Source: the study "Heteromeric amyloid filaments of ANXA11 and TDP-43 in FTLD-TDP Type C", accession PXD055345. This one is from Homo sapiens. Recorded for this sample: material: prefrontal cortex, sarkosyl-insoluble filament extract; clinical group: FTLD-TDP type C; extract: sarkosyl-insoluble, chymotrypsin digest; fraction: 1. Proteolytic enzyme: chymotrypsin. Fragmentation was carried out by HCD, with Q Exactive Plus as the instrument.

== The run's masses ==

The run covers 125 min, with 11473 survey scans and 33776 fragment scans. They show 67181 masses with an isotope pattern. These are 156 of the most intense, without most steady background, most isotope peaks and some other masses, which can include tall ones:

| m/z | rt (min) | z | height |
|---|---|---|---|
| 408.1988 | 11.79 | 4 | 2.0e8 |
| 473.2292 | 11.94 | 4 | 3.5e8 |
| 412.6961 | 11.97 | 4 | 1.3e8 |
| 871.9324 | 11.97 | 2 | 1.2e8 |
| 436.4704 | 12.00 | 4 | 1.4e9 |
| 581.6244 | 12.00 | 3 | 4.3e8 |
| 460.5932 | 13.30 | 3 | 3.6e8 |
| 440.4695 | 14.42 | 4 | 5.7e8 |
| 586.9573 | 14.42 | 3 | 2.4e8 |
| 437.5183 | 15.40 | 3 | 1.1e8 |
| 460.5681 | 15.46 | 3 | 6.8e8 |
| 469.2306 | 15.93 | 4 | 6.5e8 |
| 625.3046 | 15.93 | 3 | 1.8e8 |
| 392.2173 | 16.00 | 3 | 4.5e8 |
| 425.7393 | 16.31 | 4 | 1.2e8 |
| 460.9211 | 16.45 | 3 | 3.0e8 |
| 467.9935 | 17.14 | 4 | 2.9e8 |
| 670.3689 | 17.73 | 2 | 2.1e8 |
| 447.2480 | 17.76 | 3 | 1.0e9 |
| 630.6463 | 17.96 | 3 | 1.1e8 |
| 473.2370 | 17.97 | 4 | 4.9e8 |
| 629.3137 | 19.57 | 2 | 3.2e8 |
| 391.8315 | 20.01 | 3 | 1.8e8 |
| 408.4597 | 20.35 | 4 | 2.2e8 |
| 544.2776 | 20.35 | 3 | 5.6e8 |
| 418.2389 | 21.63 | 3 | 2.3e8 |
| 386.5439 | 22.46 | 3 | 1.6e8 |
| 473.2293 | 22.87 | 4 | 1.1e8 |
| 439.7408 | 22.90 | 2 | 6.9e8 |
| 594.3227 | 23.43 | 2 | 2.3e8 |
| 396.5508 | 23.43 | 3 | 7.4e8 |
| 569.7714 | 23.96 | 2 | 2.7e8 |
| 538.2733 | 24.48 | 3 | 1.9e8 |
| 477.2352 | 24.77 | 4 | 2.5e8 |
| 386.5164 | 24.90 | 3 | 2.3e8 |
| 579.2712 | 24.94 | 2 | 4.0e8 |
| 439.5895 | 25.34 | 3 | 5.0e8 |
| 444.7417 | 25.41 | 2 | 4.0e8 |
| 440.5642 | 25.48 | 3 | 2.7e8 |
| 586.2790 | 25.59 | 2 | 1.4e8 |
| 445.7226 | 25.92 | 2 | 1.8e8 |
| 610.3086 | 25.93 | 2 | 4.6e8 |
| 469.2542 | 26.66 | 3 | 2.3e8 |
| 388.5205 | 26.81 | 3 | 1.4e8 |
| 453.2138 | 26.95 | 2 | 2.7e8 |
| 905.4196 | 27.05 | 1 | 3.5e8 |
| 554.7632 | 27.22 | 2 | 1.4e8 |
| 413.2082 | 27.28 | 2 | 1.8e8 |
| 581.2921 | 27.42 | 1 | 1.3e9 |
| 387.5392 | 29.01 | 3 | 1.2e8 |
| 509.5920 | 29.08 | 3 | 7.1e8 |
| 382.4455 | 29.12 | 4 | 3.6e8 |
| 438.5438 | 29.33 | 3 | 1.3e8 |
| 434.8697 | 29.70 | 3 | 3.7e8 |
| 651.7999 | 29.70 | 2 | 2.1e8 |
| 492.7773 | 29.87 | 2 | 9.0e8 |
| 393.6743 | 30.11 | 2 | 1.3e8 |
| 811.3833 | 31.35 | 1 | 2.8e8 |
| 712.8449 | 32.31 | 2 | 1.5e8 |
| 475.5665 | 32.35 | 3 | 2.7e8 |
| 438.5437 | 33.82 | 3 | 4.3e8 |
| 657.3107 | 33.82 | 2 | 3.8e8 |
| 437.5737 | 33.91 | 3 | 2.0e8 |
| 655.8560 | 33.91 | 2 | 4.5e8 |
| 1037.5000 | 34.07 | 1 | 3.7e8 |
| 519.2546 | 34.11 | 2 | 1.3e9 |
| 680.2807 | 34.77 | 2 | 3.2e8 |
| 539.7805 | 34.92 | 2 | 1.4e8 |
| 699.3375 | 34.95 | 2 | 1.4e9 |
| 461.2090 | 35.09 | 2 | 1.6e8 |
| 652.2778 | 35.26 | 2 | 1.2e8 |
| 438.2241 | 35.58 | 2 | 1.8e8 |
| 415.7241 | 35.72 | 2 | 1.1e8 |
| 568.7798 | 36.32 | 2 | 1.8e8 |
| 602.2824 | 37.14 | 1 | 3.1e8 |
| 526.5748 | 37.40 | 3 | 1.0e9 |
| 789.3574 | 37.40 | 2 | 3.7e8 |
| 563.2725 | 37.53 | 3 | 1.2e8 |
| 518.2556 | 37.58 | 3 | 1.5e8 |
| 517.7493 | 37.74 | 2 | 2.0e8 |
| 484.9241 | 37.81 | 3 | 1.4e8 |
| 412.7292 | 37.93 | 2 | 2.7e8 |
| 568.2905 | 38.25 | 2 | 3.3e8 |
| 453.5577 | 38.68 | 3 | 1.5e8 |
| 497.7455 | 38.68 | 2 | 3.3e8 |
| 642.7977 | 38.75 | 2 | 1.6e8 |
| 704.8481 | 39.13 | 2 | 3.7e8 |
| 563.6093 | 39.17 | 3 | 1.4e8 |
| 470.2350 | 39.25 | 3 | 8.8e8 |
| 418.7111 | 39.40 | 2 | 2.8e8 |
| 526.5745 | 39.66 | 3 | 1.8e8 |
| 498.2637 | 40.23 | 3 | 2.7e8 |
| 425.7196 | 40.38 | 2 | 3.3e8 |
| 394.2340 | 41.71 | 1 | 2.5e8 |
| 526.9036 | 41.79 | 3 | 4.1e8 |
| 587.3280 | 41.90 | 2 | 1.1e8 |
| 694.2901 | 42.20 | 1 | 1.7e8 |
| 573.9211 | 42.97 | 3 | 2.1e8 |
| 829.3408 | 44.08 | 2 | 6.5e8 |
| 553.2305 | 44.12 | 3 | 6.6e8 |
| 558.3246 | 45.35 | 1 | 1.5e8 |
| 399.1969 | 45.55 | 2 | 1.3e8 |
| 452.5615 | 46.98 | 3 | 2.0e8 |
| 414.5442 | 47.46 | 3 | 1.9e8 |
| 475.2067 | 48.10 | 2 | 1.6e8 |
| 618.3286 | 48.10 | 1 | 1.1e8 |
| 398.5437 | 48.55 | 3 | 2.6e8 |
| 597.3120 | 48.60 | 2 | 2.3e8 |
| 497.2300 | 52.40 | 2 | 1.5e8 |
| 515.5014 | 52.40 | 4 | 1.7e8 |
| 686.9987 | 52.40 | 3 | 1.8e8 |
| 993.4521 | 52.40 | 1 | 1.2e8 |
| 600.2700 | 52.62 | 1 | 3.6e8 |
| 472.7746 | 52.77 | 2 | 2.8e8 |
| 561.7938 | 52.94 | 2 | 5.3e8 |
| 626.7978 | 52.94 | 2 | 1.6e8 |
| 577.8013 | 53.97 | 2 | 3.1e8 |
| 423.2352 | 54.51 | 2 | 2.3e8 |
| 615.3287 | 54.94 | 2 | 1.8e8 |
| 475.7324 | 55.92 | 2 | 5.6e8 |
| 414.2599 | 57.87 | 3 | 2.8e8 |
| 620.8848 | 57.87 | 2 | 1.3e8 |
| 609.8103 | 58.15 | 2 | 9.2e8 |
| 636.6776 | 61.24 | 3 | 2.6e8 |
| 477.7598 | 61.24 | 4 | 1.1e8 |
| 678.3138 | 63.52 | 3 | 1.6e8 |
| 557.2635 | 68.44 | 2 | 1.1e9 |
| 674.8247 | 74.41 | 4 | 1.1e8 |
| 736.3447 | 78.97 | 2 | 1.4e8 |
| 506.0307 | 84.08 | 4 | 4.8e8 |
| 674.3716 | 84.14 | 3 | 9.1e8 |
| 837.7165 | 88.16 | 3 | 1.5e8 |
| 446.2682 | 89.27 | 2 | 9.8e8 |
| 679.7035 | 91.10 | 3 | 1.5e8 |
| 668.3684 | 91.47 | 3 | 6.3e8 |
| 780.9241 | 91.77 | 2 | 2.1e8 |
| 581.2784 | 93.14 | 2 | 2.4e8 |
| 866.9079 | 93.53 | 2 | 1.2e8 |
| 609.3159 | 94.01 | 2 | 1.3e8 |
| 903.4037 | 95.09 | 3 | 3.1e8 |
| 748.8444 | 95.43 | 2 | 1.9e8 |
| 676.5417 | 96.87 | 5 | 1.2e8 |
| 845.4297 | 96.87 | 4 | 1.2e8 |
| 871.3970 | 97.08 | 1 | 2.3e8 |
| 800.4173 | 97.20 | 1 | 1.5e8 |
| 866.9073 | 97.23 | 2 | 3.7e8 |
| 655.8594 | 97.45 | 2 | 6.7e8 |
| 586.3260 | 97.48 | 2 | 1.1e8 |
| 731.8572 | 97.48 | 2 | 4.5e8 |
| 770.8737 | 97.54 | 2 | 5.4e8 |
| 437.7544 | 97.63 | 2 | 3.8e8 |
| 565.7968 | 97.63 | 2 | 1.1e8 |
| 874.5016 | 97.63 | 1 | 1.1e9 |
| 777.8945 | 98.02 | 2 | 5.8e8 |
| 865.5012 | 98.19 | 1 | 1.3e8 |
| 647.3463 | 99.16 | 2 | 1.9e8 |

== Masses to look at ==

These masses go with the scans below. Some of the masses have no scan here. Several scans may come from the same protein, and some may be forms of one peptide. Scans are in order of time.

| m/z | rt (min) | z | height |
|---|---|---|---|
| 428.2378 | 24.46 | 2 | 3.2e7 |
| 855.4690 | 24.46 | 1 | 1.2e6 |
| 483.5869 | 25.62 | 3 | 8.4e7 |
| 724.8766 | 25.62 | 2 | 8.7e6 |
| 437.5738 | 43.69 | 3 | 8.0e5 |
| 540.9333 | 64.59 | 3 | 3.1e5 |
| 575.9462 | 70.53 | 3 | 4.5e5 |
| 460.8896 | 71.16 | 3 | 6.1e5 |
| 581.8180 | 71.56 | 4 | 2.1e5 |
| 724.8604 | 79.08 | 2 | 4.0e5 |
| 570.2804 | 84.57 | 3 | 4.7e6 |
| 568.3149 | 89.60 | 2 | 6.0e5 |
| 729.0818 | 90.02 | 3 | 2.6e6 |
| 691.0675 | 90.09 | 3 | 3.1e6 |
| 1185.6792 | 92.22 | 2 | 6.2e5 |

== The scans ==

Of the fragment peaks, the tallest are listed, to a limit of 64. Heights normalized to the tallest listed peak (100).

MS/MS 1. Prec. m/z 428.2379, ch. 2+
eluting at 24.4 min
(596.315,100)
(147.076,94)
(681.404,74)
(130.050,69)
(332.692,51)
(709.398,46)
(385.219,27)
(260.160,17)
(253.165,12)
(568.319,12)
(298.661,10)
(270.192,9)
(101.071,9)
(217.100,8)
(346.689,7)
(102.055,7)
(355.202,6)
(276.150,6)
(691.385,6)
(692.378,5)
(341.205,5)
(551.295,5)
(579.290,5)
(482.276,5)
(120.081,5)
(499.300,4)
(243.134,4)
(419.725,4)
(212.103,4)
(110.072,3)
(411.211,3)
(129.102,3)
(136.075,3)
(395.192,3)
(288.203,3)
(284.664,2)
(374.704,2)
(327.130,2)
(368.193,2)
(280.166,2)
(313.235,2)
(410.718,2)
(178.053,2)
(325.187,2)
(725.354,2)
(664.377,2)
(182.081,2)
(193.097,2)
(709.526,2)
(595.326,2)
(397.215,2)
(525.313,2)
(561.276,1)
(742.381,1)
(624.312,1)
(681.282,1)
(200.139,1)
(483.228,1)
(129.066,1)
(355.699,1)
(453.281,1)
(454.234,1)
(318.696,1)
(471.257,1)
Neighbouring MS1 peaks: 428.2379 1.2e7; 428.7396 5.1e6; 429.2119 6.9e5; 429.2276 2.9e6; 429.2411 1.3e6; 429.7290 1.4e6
Best candidate: LRDPNLQ
Conf.: very high
Other candidates: none found
Protein: Acyl-coenzyme A thioesterase 8 (ACOT8, O14734)
Fragment ions: y1 at 147.08; y2 at 260.16; y4 at 471.26; y6 at 742.38; b2 at 270.19; b3 at 385.22; b4 at 482.28; b5 at 596.32; b5^2 at 298.66; b6 at 709.40; b6^2 at 355.20; y1-18 at 129.07; y1-17 at 130.05; y2-17 at 243.13; y6-17 at 725.35; b2-17 at 253.17; b3-17 at 368.19; b5-17 at 579.29; b6-18 at 691.39; b6-17 at 692.38; b6-17^2 at 346.69; a5 at 568.32; a6 at 681.40; parent-17^2 at 419.73; internal PN at 212.10; internal PNL at 325.19; internal DPN at 327.13; internal RDPN at 483.23; immonium Q at 101.07

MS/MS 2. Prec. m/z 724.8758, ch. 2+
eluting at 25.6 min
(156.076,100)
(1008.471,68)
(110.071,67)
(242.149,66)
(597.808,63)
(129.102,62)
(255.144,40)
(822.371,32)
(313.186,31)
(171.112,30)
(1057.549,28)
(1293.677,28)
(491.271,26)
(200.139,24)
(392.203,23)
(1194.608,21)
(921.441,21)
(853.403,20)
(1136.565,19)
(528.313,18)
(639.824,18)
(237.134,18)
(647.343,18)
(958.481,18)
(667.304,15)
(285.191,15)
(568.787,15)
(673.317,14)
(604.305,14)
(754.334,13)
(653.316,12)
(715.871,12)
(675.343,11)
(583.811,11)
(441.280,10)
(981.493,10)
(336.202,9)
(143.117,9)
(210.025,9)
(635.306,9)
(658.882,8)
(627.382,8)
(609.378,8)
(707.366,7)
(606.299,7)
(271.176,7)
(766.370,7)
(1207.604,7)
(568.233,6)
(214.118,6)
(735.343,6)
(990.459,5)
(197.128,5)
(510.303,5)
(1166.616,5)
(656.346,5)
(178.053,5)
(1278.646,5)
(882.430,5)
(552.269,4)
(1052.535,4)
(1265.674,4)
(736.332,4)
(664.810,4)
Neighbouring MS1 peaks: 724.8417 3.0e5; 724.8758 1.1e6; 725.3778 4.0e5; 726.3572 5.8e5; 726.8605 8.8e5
Best candidate: VAAAKSVSEDVHVH
Conf.: very high
Other candidates: none found
Protein: Acyl-coenzyme A thioesterase 8 (ACOT8, O14734)
Fragment ions: y1 at 156.08; y2 at 255.14; y3 at 392.20; y4 at 491.27; y5 at 606.30; y6 at 735.34; y7 at 822.37; y8 at 921.44; y9 at 1008.47; y10 at 1136.57; y10^2 at 568.79; y11 at 1207.60; y11^2 at 604.31; y12 at 1278.65; y12^2 at 639.82; y13^2 at 675.34; b2 at 171.11; b3 at 242.15; b4 at 313.19; b5 at 441.28; b6 at 528.31; b7 at 627.38; b10 at 958.48; b11 at 1057.55; b12 at 1194.61; b12^2 at 597.81; b13 at 1293.68; b13^2 at 647.34; y2-18 at 237.13; y9-18 at 990.46; b6-18 at 510.30; a2 at 143.12; a4 at 285.19; a12 at 1166.62; a13 at 1265.67; parent-18^2 at 715.87; internal AK at 200.14; internal AAA at 214.12; internal AAK at 271.18; internal VHV at 336.20; immonium H at 110.07

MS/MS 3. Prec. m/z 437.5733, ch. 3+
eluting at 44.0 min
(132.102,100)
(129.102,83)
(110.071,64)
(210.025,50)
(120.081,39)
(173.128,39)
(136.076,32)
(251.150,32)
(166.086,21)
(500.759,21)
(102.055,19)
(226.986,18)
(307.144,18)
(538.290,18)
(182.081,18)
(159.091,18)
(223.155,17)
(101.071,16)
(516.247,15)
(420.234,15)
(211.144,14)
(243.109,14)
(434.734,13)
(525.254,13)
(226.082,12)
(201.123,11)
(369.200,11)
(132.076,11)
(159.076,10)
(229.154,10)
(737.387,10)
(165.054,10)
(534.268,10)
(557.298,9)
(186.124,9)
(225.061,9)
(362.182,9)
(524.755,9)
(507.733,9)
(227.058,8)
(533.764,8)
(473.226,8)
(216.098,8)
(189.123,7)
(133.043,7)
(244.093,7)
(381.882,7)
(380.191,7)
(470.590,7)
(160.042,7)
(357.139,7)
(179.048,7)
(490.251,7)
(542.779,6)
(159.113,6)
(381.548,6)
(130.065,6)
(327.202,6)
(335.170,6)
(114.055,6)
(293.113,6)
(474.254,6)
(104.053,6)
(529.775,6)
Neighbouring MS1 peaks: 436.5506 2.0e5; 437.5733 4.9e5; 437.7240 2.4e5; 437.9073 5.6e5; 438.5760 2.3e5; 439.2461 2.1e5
Best candidate: unknown

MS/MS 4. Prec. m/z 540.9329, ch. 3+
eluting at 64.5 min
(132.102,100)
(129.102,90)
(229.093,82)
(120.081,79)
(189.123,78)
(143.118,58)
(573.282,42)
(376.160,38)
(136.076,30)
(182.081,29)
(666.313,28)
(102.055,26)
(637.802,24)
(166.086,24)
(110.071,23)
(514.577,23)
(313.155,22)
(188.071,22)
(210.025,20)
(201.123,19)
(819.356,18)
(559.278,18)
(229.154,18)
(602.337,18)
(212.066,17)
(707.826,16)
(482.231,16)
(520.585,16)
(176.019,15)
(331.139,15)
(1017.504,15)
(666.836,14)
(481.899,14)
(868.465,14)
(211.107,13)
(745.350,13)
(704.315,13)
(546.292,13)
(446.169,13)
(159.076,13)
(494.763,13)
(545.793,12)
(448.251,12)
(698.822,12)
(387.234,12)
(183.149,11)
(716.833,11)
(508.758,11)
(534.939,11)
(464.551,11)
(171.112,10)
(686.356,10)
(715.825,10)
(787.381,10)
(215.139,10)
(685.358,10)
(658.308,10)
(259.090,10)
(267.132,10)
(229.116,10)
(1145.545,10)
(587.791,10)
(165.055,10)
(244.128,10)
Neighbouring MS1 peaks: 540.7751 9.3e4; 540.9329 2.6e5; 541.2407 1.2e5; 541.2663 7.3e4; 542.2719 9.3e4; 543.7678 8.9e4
Best candidate: KDALDRSMVEEGTGL
Conf.: very high
Other candidates: none found
Protein: Plectin (PLEC, Q15149)
Fragment ions: y1 at 132.10; y2 at 189.12; b2 at 244.13; b9^2 at 508.76; b10 at 1145.55; b10^2 at 573.28; b11^2 at 637.80; b12^2 at 666.31; b13^2 at 716.83; b14^2 at 745.35; y2-18 at 171.11; b13-18^2 at 707.83; parent-18^3 at 534.94; immonium E at 102.06

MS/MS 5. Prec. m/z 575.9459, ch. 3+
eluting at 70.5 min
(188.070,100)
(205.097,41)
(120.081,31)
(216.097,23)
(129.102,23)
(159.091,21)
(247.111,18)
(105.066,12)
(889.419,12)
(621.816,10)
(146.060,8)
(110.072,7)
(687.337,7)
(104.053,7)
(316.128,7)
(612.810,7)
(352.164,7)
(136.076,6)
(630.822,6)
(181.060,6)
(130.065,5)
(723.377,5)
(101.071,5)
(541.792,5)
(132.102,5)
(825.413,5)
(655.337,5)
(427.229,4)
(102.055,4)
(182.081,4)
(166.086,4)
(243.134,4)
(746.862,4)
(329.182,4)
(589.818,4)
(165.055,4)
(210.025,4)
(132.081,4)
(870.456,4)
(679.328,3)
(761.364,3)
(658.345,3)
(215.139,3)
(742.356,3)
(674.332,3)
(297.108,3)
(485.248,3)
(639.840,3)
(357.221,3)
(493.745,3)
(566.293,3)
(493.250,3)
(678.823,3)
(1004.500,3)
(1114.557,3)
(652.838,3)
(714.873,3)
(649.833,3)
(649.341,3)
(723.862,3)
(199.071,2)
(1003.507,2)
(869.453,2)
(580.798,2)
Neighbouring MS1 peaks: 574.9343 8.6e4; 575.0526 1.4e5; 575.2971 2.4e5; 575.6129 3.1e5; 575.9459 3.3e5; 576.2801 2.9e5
Best candidate: SQLQRM(ox)EPKQMFW as its M+1 isotope
Conf.: very high
Other candidates: none found
Protein: Acyl-coenzyme A thioesterase 8 (ACOT8, O14734)
Fragment ions: y1 at 205.10; y2 at 352.16; b2 at 216.10; b3 at 329.18; b7 at 889.42; b9 at 1114.56; b10^2 at 621.82; b11^2 at 687.34; y11-17^2 at 746.86; b2-17 at 199.07; b10-18^2 at 612.81; b11-17^2 at 678.82; immonium Q at 101.07; immonium E at 102.06; immonium M at 104.05; immonium F at 120.08; immonium W at 159.09; b11-17^2+i at 679.33

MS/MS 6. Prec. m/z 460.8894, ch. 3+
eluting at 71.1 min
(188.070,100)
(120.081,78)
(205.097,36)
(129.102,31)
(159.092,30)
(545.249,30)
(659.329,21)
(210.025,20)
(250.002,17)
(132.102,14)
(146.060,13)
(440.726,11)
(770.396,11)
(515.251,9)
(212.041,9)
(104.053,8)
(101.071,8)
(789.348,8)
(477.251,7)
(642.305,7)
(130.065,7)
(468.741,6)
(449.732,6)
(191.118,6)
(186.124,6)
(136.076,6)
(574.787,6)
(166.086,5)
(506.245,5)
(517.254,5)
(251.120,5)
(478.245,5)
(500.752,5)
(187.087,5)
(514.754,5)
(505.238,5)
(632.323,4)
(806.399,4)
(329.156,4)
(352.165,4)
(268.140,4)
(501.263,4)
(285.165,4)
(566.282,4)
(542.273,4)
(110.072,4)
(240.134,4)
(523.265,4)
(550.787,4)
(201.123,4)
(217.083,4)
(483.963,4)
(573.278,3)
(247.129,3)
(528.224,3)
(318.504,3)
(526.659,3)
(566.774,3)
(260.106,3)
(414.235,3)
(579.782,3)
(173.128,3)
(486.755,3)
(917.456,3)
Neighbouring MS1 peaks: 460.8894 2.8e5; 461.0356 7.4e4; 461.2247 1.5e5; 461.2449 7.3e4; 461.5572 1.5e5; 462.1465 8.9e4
Best candidate: QRMEPKQMFW
Conf.: very high
Other candidates: none found
Protein: Acyl-coenzyme A thioesterase 8 (ACOT8, O14734)
Fragment ions: y1 at 205.10; y2 at 352.17; b2 at 285.17; b4 at 545.25; b5 at 642.31; b6 at 770.40; b7^2 at 449.73; b8^2 at 515.25; y1-18 at 187.09; b2-17 at 268.14; b4-17 at 528.22; b7-18^2 at 440.73; b8-18^2 at 506.25; b9-18^2 at 579.78; a1 at 101.07; a4 at 517.25; internal PKQMF at 632.32; immonium M at 104.05; immonium F at 120.08; immonium W at 159.09

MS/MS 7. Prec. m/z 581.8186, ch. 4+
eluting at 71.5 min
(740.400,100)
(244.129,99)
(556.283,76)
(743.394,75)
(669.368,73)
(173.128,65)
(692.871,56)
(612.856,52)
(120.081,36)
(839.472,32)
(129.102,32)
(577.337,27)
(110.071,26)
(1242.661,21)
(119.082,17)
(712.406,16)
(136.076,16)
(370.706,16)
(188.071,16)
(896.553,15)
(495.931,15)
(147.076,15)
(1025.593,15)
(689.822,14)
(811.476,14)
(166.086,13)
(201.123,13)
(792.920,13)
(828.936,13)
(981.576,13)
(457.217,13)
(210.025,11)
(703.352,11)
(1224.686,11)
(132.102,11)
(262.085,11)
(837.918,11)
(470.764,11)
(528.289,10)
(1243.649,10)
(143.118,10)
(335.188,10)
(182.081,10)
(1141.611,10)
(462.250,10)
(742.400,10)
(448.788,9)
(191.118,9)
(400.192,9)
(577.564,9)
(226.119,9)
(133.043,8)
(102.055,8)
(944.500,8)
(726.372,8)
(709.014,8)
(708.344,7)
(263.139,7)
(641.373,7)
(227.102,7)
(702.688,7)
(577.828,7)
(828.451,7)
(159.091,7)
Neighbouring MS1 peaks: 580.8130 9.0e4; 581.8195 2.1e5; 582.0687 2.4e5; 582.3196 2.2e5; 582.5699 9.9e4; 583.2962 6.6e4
Best candidate: RQDGVLAVTC(cam)AQEGVIRVKPQ
Conf.: very high
Other candidates: none found
Protein: Acyl-coenzyme A thioesterase 8 (ACOT8, O14734)
Fragment ions: y1 at 147.08; y2 at 244.13; y8^2 at 448.79; y10^2 at 577.34; y11^2 at 612.86; y12^2 at 692.87; y12^3 at 462.25; y13^2 at 743.39; y13^3 at 495.93; y14^2 at 792.92; y15^2 at 828.45; b3 at 400.19; b4 at 457.22; b5 at 556.28; b6 at 669.37; b6^2 at 335.19; b7 at 740.40; b7^2 at 370.71; b8 at 839.47; b9^2 at 470.76; y2-18 at 226.12; y2-17 at 227.10; a5 at 528.29; a6 at 641.37; a7 at 712.41; a8 at 811.48; parent-17^4 at 577.56; internal VT-28 at 173.13; internal VT at 201.12; internal TC(cam) at 262.09; immonium E at 102.06; immonium C(cam) at 133.04

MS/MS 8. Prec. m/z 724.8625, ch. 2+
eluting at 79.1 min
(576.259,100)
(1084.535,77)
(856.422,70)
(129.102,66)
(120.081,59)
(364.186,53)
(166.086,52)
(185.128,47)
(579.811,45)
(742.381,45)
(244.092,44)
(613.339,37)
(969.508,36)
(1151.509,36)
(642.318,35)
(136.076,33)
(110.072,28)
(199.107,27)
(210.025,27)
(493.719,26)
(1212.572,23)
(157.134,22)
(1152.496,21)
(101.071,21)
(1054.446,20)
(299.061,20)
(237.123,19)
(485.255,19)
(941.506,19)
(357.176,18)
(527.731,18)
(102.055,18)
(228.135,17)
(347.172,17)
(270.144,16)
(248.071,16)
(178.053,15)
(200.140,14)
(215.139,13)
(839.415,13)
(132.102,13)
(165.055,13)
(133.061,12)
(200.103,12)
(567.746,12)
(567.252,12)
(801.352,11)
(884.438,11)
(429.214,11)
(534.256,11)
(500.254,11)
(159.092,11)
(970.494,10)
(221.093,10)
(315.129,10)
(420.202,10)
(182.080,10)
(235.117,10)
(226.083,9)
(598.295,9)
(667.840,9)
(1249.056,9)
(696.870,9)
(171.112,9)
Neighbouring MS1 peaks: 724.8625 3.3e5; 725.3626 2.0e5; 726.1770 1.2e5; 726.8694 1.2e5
Best candidate: RQTNLENLDQAF
Conf.: very high
Other candidates: none found
Protein: Plectin (PLEC, Q15149)
Fragment ions: y1 at 166.09; y2 at 237.12; b4 at 500.25; b5 at 613.34; b6 at 742.38; b7 at 856.42; b8 at 969.51; b8^2 at 485.26; b9 at 1084.54; b11^2 at 642.32; y3-18 at 347.17; y5-17 at 576.26; b7-17^2 at 420.20; b9-17^2 at 534.26; a8 at 941.51; internal DQA at 315.13; internal NLE at 357.18; immonium Q at 101.07; immonium E at 102.06; immonium F at 120.08

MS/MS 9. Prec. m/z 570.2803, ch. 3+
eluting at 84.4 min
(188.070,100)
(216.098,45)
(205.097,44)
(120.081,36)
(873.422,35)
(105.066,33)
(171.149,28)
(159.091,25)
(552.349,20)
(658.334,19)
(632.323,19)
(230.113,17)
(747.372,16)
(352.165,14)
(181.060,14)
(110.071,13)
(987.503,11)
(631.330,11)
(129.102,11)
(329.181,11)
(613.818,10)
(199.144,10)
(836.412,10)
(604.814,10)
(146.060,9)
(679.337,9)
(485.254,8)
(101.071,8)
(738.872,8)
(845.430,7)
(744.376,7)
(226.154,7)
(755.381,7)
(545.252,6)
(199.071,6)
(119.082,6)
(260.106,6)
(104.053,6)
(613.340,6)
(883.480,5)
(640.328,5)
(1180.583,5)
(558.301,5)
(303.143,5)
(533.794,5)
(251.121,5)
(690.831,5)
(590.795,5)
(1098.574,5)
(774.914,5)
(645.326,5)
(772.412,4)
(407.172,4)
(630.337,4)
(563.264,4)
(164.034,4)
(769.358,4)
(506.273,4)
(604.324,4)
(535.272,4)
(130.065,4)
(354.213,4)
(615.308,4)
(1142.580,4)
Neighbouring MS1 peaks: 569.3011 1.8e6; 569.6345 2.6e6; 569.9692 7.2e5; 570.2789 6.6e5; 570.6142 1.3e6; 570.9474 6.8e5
Compared with scan 6, this peptide measures about 328.17 Da heavier. The peaks in common include scan 6's y1 and y2. Moved by the same mass, divided by the ion's charge: that scan's b2 to 613.34 (b5 here), b4 to 873.42 (b7 here), b6 to 1098.57 (b9 here), b7^2 to 613.82 (b10^2 here), b8^2 to 679.34 (b11^2 here).
Best candidate: SQLQRMEPKQMFW
Conf.: very high
Other candidates: none found
Protein: Acyl-coenzyme A thioesterase 8 (ACOT8, O14734)
Fragment ions: y1 at 205.10; y2 at 352.17; y6 at 836.41; y10^2 at 690.83; y11^2 at 747.37; b2 at 216.10; b3 at 329.18; b5 at 613.34; b6 at 744.38; b7 at 873.42; b9 at 1098.57; b10^2 at 613.82; b11^2 at 679.34; b2-17 at 199.07; b10-18^2 at 604.81; a7 at 845.43; internal PKQ at 354.21; internal QMF at 407.17; internal PKQM at 485.25; internal KQMF at 535.27; internal QRME at 545.25; internal PKQMF at 632.32; immonium Q at 101.07; immonium M at 104.05; immonium F at 120.08; immonium W at 159.09

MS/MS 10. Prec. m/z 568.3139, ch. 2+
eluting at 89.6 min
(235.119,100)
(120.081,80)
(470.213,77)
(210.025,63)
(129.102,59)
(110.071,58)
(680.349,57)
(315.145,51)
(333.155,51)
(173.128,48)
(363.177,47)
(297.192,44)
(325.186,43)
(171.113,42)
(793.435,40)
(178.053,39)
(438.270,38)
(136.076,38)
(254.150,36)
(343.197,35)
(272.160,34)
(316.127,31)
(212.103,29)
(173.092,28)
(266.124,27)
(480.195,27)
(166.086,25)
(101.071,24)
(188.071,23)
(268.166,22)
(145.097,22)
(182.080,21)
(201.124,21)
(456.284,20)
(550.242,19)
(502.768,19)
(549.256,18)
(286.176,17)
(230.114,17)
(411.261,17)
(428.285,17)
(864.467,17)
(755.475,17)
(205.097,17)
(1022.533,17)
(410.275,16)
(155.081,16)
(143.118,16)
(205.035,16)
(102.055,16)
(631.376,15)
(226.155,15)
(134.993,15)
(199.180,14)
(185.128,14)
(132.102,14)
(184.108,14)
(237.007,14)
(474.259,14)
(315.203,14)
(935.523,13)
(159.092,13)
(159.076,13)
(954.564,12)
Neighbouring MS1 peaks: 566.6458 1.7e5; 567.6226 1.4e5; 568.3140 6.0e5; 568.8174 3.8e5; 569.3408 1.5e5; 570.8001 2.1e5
Best candidate: LGTALLPHQW
Conf.: very high
Other candidates: none found
Protein: Acyl-coenzyme A thioesterase 8 (ACOT8, O14734)
Fragment ions: y1 at 205.10; y2 at 333.16; y3 at 470.21; y5 at 680.35; y6 at 793.44; y7 at 864.47; y9 at 1022.53; b2 at 171.11; b3 at 272.16; b4 at 343.20; b5 at 456.28; y2-18 at 315.15; y2-17 at 316.13; y4-18 at 549.26; y4-17 at 550.24; y8-18^2 at 474.26; y9-18^2 at 502.77; b3-18 at 254.15; b4-18 at 325.19; b5-18 at 438.27; a2 at 143.12; a4 at 315.20; a5 at 428.29; internal GTA-18 at 212.10; internal GTA at 230.11; internal TAL-18 at 268.17; internal TAL at 286.18; internal PHQ at 363.18; immonium Q at 101.07; immonium H at 110.07; immonium W at 159.09

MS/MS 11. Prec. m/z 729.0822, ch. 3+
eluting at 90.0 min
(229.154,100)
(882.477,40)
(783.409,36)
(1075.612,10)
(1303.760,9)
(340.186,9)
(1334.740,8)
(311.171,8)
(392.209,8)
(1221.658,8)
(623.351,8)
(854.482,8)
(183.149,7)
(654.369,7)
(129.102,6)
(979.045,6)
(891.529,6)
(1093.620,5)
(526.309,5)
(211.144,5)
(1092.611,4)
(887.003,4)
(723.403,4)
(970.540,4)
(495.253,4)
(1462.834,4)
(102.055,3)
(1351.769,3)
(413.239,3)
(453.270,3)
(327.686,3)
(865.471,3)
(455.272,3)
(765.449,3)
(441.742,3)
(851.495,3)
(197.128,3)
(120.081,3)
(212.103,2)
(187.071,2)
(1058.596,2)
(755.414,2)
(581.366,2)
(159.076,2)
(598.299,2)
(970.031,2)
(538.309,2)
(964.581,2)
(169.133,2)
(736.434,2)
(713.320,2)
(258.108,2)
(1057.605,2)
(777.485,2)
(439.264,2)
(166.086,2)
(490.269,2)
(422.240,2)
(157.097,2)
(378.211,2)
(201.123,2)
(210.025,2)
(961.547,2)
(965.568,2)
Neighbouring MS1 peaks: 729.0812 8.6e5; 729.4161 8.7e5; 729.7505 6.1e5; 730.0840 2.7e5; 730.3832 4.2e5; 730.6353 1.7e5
Best candidate: NRIAAQEVPIEIKPVNPSPL
Conf.: very high
Other candidates: none found
Protein: Acyl-coenzyme A thioesterase 8 (ACOT8, O14734)
Fragment ions: y2 at 229.15; y4 at 413.24; y7 at 723.40; y8 at 851.50; y9 at 964.58; y10 at 1093.62; y12 at 1303.76; b4 at 455.27; b5 at 526.31; b6 at 654.37; b6^2 at 327.69; b7 at 783.41; b7^2 at 392.21; b8 at 882.48; b8^2 at 441.74; b9^2 at 490.27; b10 at 1092.61; b11 at 1221.66; b12 at 1334.74; b13 at 1462.83; b16^2 at 887.00; b18^2 at 979.05; y2-18 at 211.14; y10-18 at 1075.61; y10-18^2 at 538.31; b18-18^2 at 970.03; b18-17^2 at 970.54; a7 at 755.41; a8 at 854.48; internal VP-28 at 169.13; internal VP at 197.13; internal NP at 212.10; internal QE at 258.11; internal PVN at 311.17; internal PIE at 340.19; internal KPVN at 439.26; internal PIEI at 453.27; internal PVNPS at 495.25; internal PIEIK at 581.37; immonium E at 102.06

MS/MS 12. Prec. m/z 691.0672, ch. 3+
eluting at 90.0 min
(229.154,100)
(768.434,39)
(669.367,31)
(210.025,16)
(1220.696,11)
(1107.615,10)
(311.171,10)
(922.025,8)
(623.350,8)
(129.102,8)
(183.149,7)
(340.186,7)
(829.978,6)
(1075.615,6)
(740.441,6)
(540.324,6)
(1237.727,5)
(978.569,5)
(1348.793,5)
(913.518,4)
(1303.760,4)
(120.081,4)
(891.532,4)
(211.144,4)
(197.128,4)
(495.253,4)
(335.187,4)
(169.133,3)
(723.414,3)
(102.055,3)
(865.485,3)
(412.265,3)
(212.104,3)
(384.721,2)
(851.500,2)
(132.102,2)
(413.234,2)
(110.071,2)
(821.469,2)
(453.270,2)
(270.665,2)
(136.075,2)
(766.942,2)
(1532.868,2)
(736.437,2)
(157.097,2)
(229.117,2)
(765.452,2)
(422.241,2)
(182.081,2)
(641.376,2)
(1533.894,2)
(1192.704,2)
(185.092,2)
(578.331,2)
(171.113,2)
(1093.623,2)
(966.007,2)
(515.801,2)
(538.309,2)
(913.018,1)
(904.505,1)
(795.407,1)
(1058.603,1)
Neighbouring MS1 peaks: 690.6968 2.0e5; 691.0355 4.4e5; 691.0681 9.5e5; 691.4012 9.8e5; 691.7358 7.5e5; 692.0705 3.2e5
Against scan 11, the neutral mass is about 114.05 Da lighter. Shared peaks include scan 11's y2, y4, y8, y10 and y12. Shifted by that mass, divided by the ion's charge: that scan's b5 to 412.27 (b4 here), b6 to 540.32 (b5 here), b6^2 to 270.67 (b5^2 here), b7 to 669.37 (b6 here), b7^2 to 335.19 (b6^2 here).
Best candidate: RIAAQEVPIEIKPVNPSPL
Conf.: very high
Other candidates: none found
Protein: Acyl-coenzyme A thioesterase 8 (ACOT8, O14734)
Fragment ions: y1 at 132.10; y2 at 229.15; y4 at 413.23; y8 at 851.50; y10 at 1093.62; y12 at 1303.76; b4 at 412.27; b5 at 540.32; b5^2 at 270.67; b6 at 669.37; b6^2 at 335.19; b7 at 768.43; b7^2 at 384.72; b8 at 865.49; b9 at 978.57; b10 at 1107.62; b11 at 1220.70; b12 at 1348.79; b15^2 at 829.98; b17^2 at 922.03; y2-18 at 211.14; y10-18 at 1075.62; y10-18^2 at 538.31; b15-17^2 at 821.47; b17-18^2 at 913.02; b17-17^2 at 913.52; a6 at 641.38; a7 at 740.44; a11 at 1192.70; internal PS-28 at 157.10; internal VP-28 at 169.13; internal PS at 185.09; internal VP at 197.13; internal NP at 212.10; internal EV at 229.12; internal PVN at 311.17; internal PIE at 340.19; internal PIEI at 453.27; internal PVNPS at 495.25; immonium E at 102.06

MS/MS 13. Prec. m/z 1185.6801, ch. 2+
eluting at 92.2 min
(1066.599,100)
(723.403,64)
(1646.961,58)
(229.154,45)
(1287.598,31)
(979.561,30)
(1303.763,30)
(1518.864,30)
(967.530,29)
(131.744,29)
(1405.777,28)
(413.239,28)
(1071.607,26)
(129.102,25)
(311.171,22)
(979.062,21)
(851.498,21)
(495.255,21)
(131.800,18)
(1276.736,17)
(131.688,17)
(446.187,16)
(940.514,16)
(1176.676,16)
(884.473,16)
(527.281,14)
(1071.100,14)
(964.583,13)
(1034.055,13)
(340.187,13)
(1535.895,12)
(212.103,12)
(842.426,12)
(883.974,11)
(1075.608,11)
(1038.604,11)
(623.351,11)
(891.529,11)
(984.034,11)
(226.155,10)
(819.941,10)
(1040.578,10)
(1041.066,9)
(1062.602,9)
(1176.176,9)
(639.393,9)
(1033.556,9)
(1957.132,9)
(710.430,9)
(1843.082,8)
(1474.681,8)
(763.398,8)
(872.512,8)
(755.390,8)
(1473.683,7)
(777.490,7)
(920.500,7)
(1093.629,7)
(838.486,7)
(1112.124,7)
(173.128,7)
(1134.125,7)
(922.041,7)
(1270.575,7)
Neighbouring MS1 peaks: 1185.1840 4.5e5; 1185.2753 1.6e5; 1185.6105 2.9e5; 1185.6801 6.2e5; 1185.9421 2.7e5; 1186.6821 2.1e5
Best candidate: ALNRIAAQEVPIEIKPVNPSPL as its M+1 isotope
Conf.: very high
Other candidates: none found
Protein: Acyl-coenzyme A thioesterase 8 (ACOT8, O14734)
Fragment ions: y2 at 229.15; y4 at 413.24; y5 at 527.28; y7 at 723.40; y8 at 851.50; y9 at 964.58; y10 at 1093.63; y12 at 1303.76; b6 at 639.39; b7 at 710.43; b8 at 838.49; b9 at 967.53; b10 at 1066.60; b12 at 1276.74; b13 at 1405.78; b14 at 1518.86; b15 at 1646.96; b16^2 at 872.51; b17 at 1843.08; b17^2 at 922.04; b18 at 1957.13; b18^2 at 979.06; b20^2 at 1071.10; y10-18 at 1075.61; b20-17^2 at 1062.60; a10 at 1038.60; parent-18^2 at 1176.18; parent-17^2 at 1176.68; internal NP at 212.10; internal KP at 226.16; internal PVN at 311.17; internal PIE at 340.19; internal PVNPS at 495.26; b18^2+i at 979.56; b20^2+i at 1071.61

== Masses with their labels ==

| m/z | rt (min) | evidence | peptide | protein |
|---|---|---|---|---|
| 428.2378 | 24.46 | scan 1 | LRDPNLQ | ACOT8 |
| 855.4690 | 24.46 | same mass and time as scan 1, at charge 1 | LRDPNLQ | ACOT8 |
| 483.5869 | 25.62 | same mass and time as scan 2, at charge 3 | VAAAKSVSEDVHVH | ACOT8 |
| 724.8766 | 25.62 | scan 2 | VAAAKSVSEDVHVH | ACOT8 |
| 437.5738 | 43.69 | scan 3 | unknown | - |
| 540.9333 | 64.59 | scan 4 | KDALDRSMVEEGTGL | PLEC |
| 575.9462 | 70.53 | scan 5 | SQLQRM(ox)EPKQMFW as its M+1 isotope | ACOT8 |
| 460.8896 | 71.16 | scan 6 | QRMEPKQMFW | ACOT8 |
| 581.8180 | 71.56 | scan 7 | RQDGVLAVTC(cam)AQEGVIRVKPQ | ACOT8 |
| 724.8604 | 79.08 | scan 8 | RQTNLENLDQAF | PLEC |
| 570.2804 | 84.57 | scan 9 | SQLQRMEPKQMFW | ACOT8 |
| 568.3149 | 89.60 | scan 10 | LGTALLPHQW | ACOT8 |
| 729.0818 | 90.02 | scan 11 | NRIAAQEVPIEIKPVNPSPL | ACOT8 |
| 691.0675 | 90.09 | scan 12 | RIAAQEVPIEIKPVNPSPL | ACOT8 |
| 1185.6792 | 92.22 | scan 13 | ALNRIAAQEVPIEIKPVNPSPL as its M+1 isotope | ACOT8 |

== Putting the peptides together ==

- Scans 1, 2, 5, 6, 7, 9, 10, 11, 12 and 13: 9 peptides of Acyl-coenzyme A thioesterase 8 (ACOT8, O14734). These scans cover residues 65-78, 162-168, 174-208, 236-245 and 293-313 of its 319 residues.
- Scans 4 and 8: 2 peptides of Plectin (PLEC, Q15149). These scans cover residues 349-360 and 4584-4598 of its 4684 residues.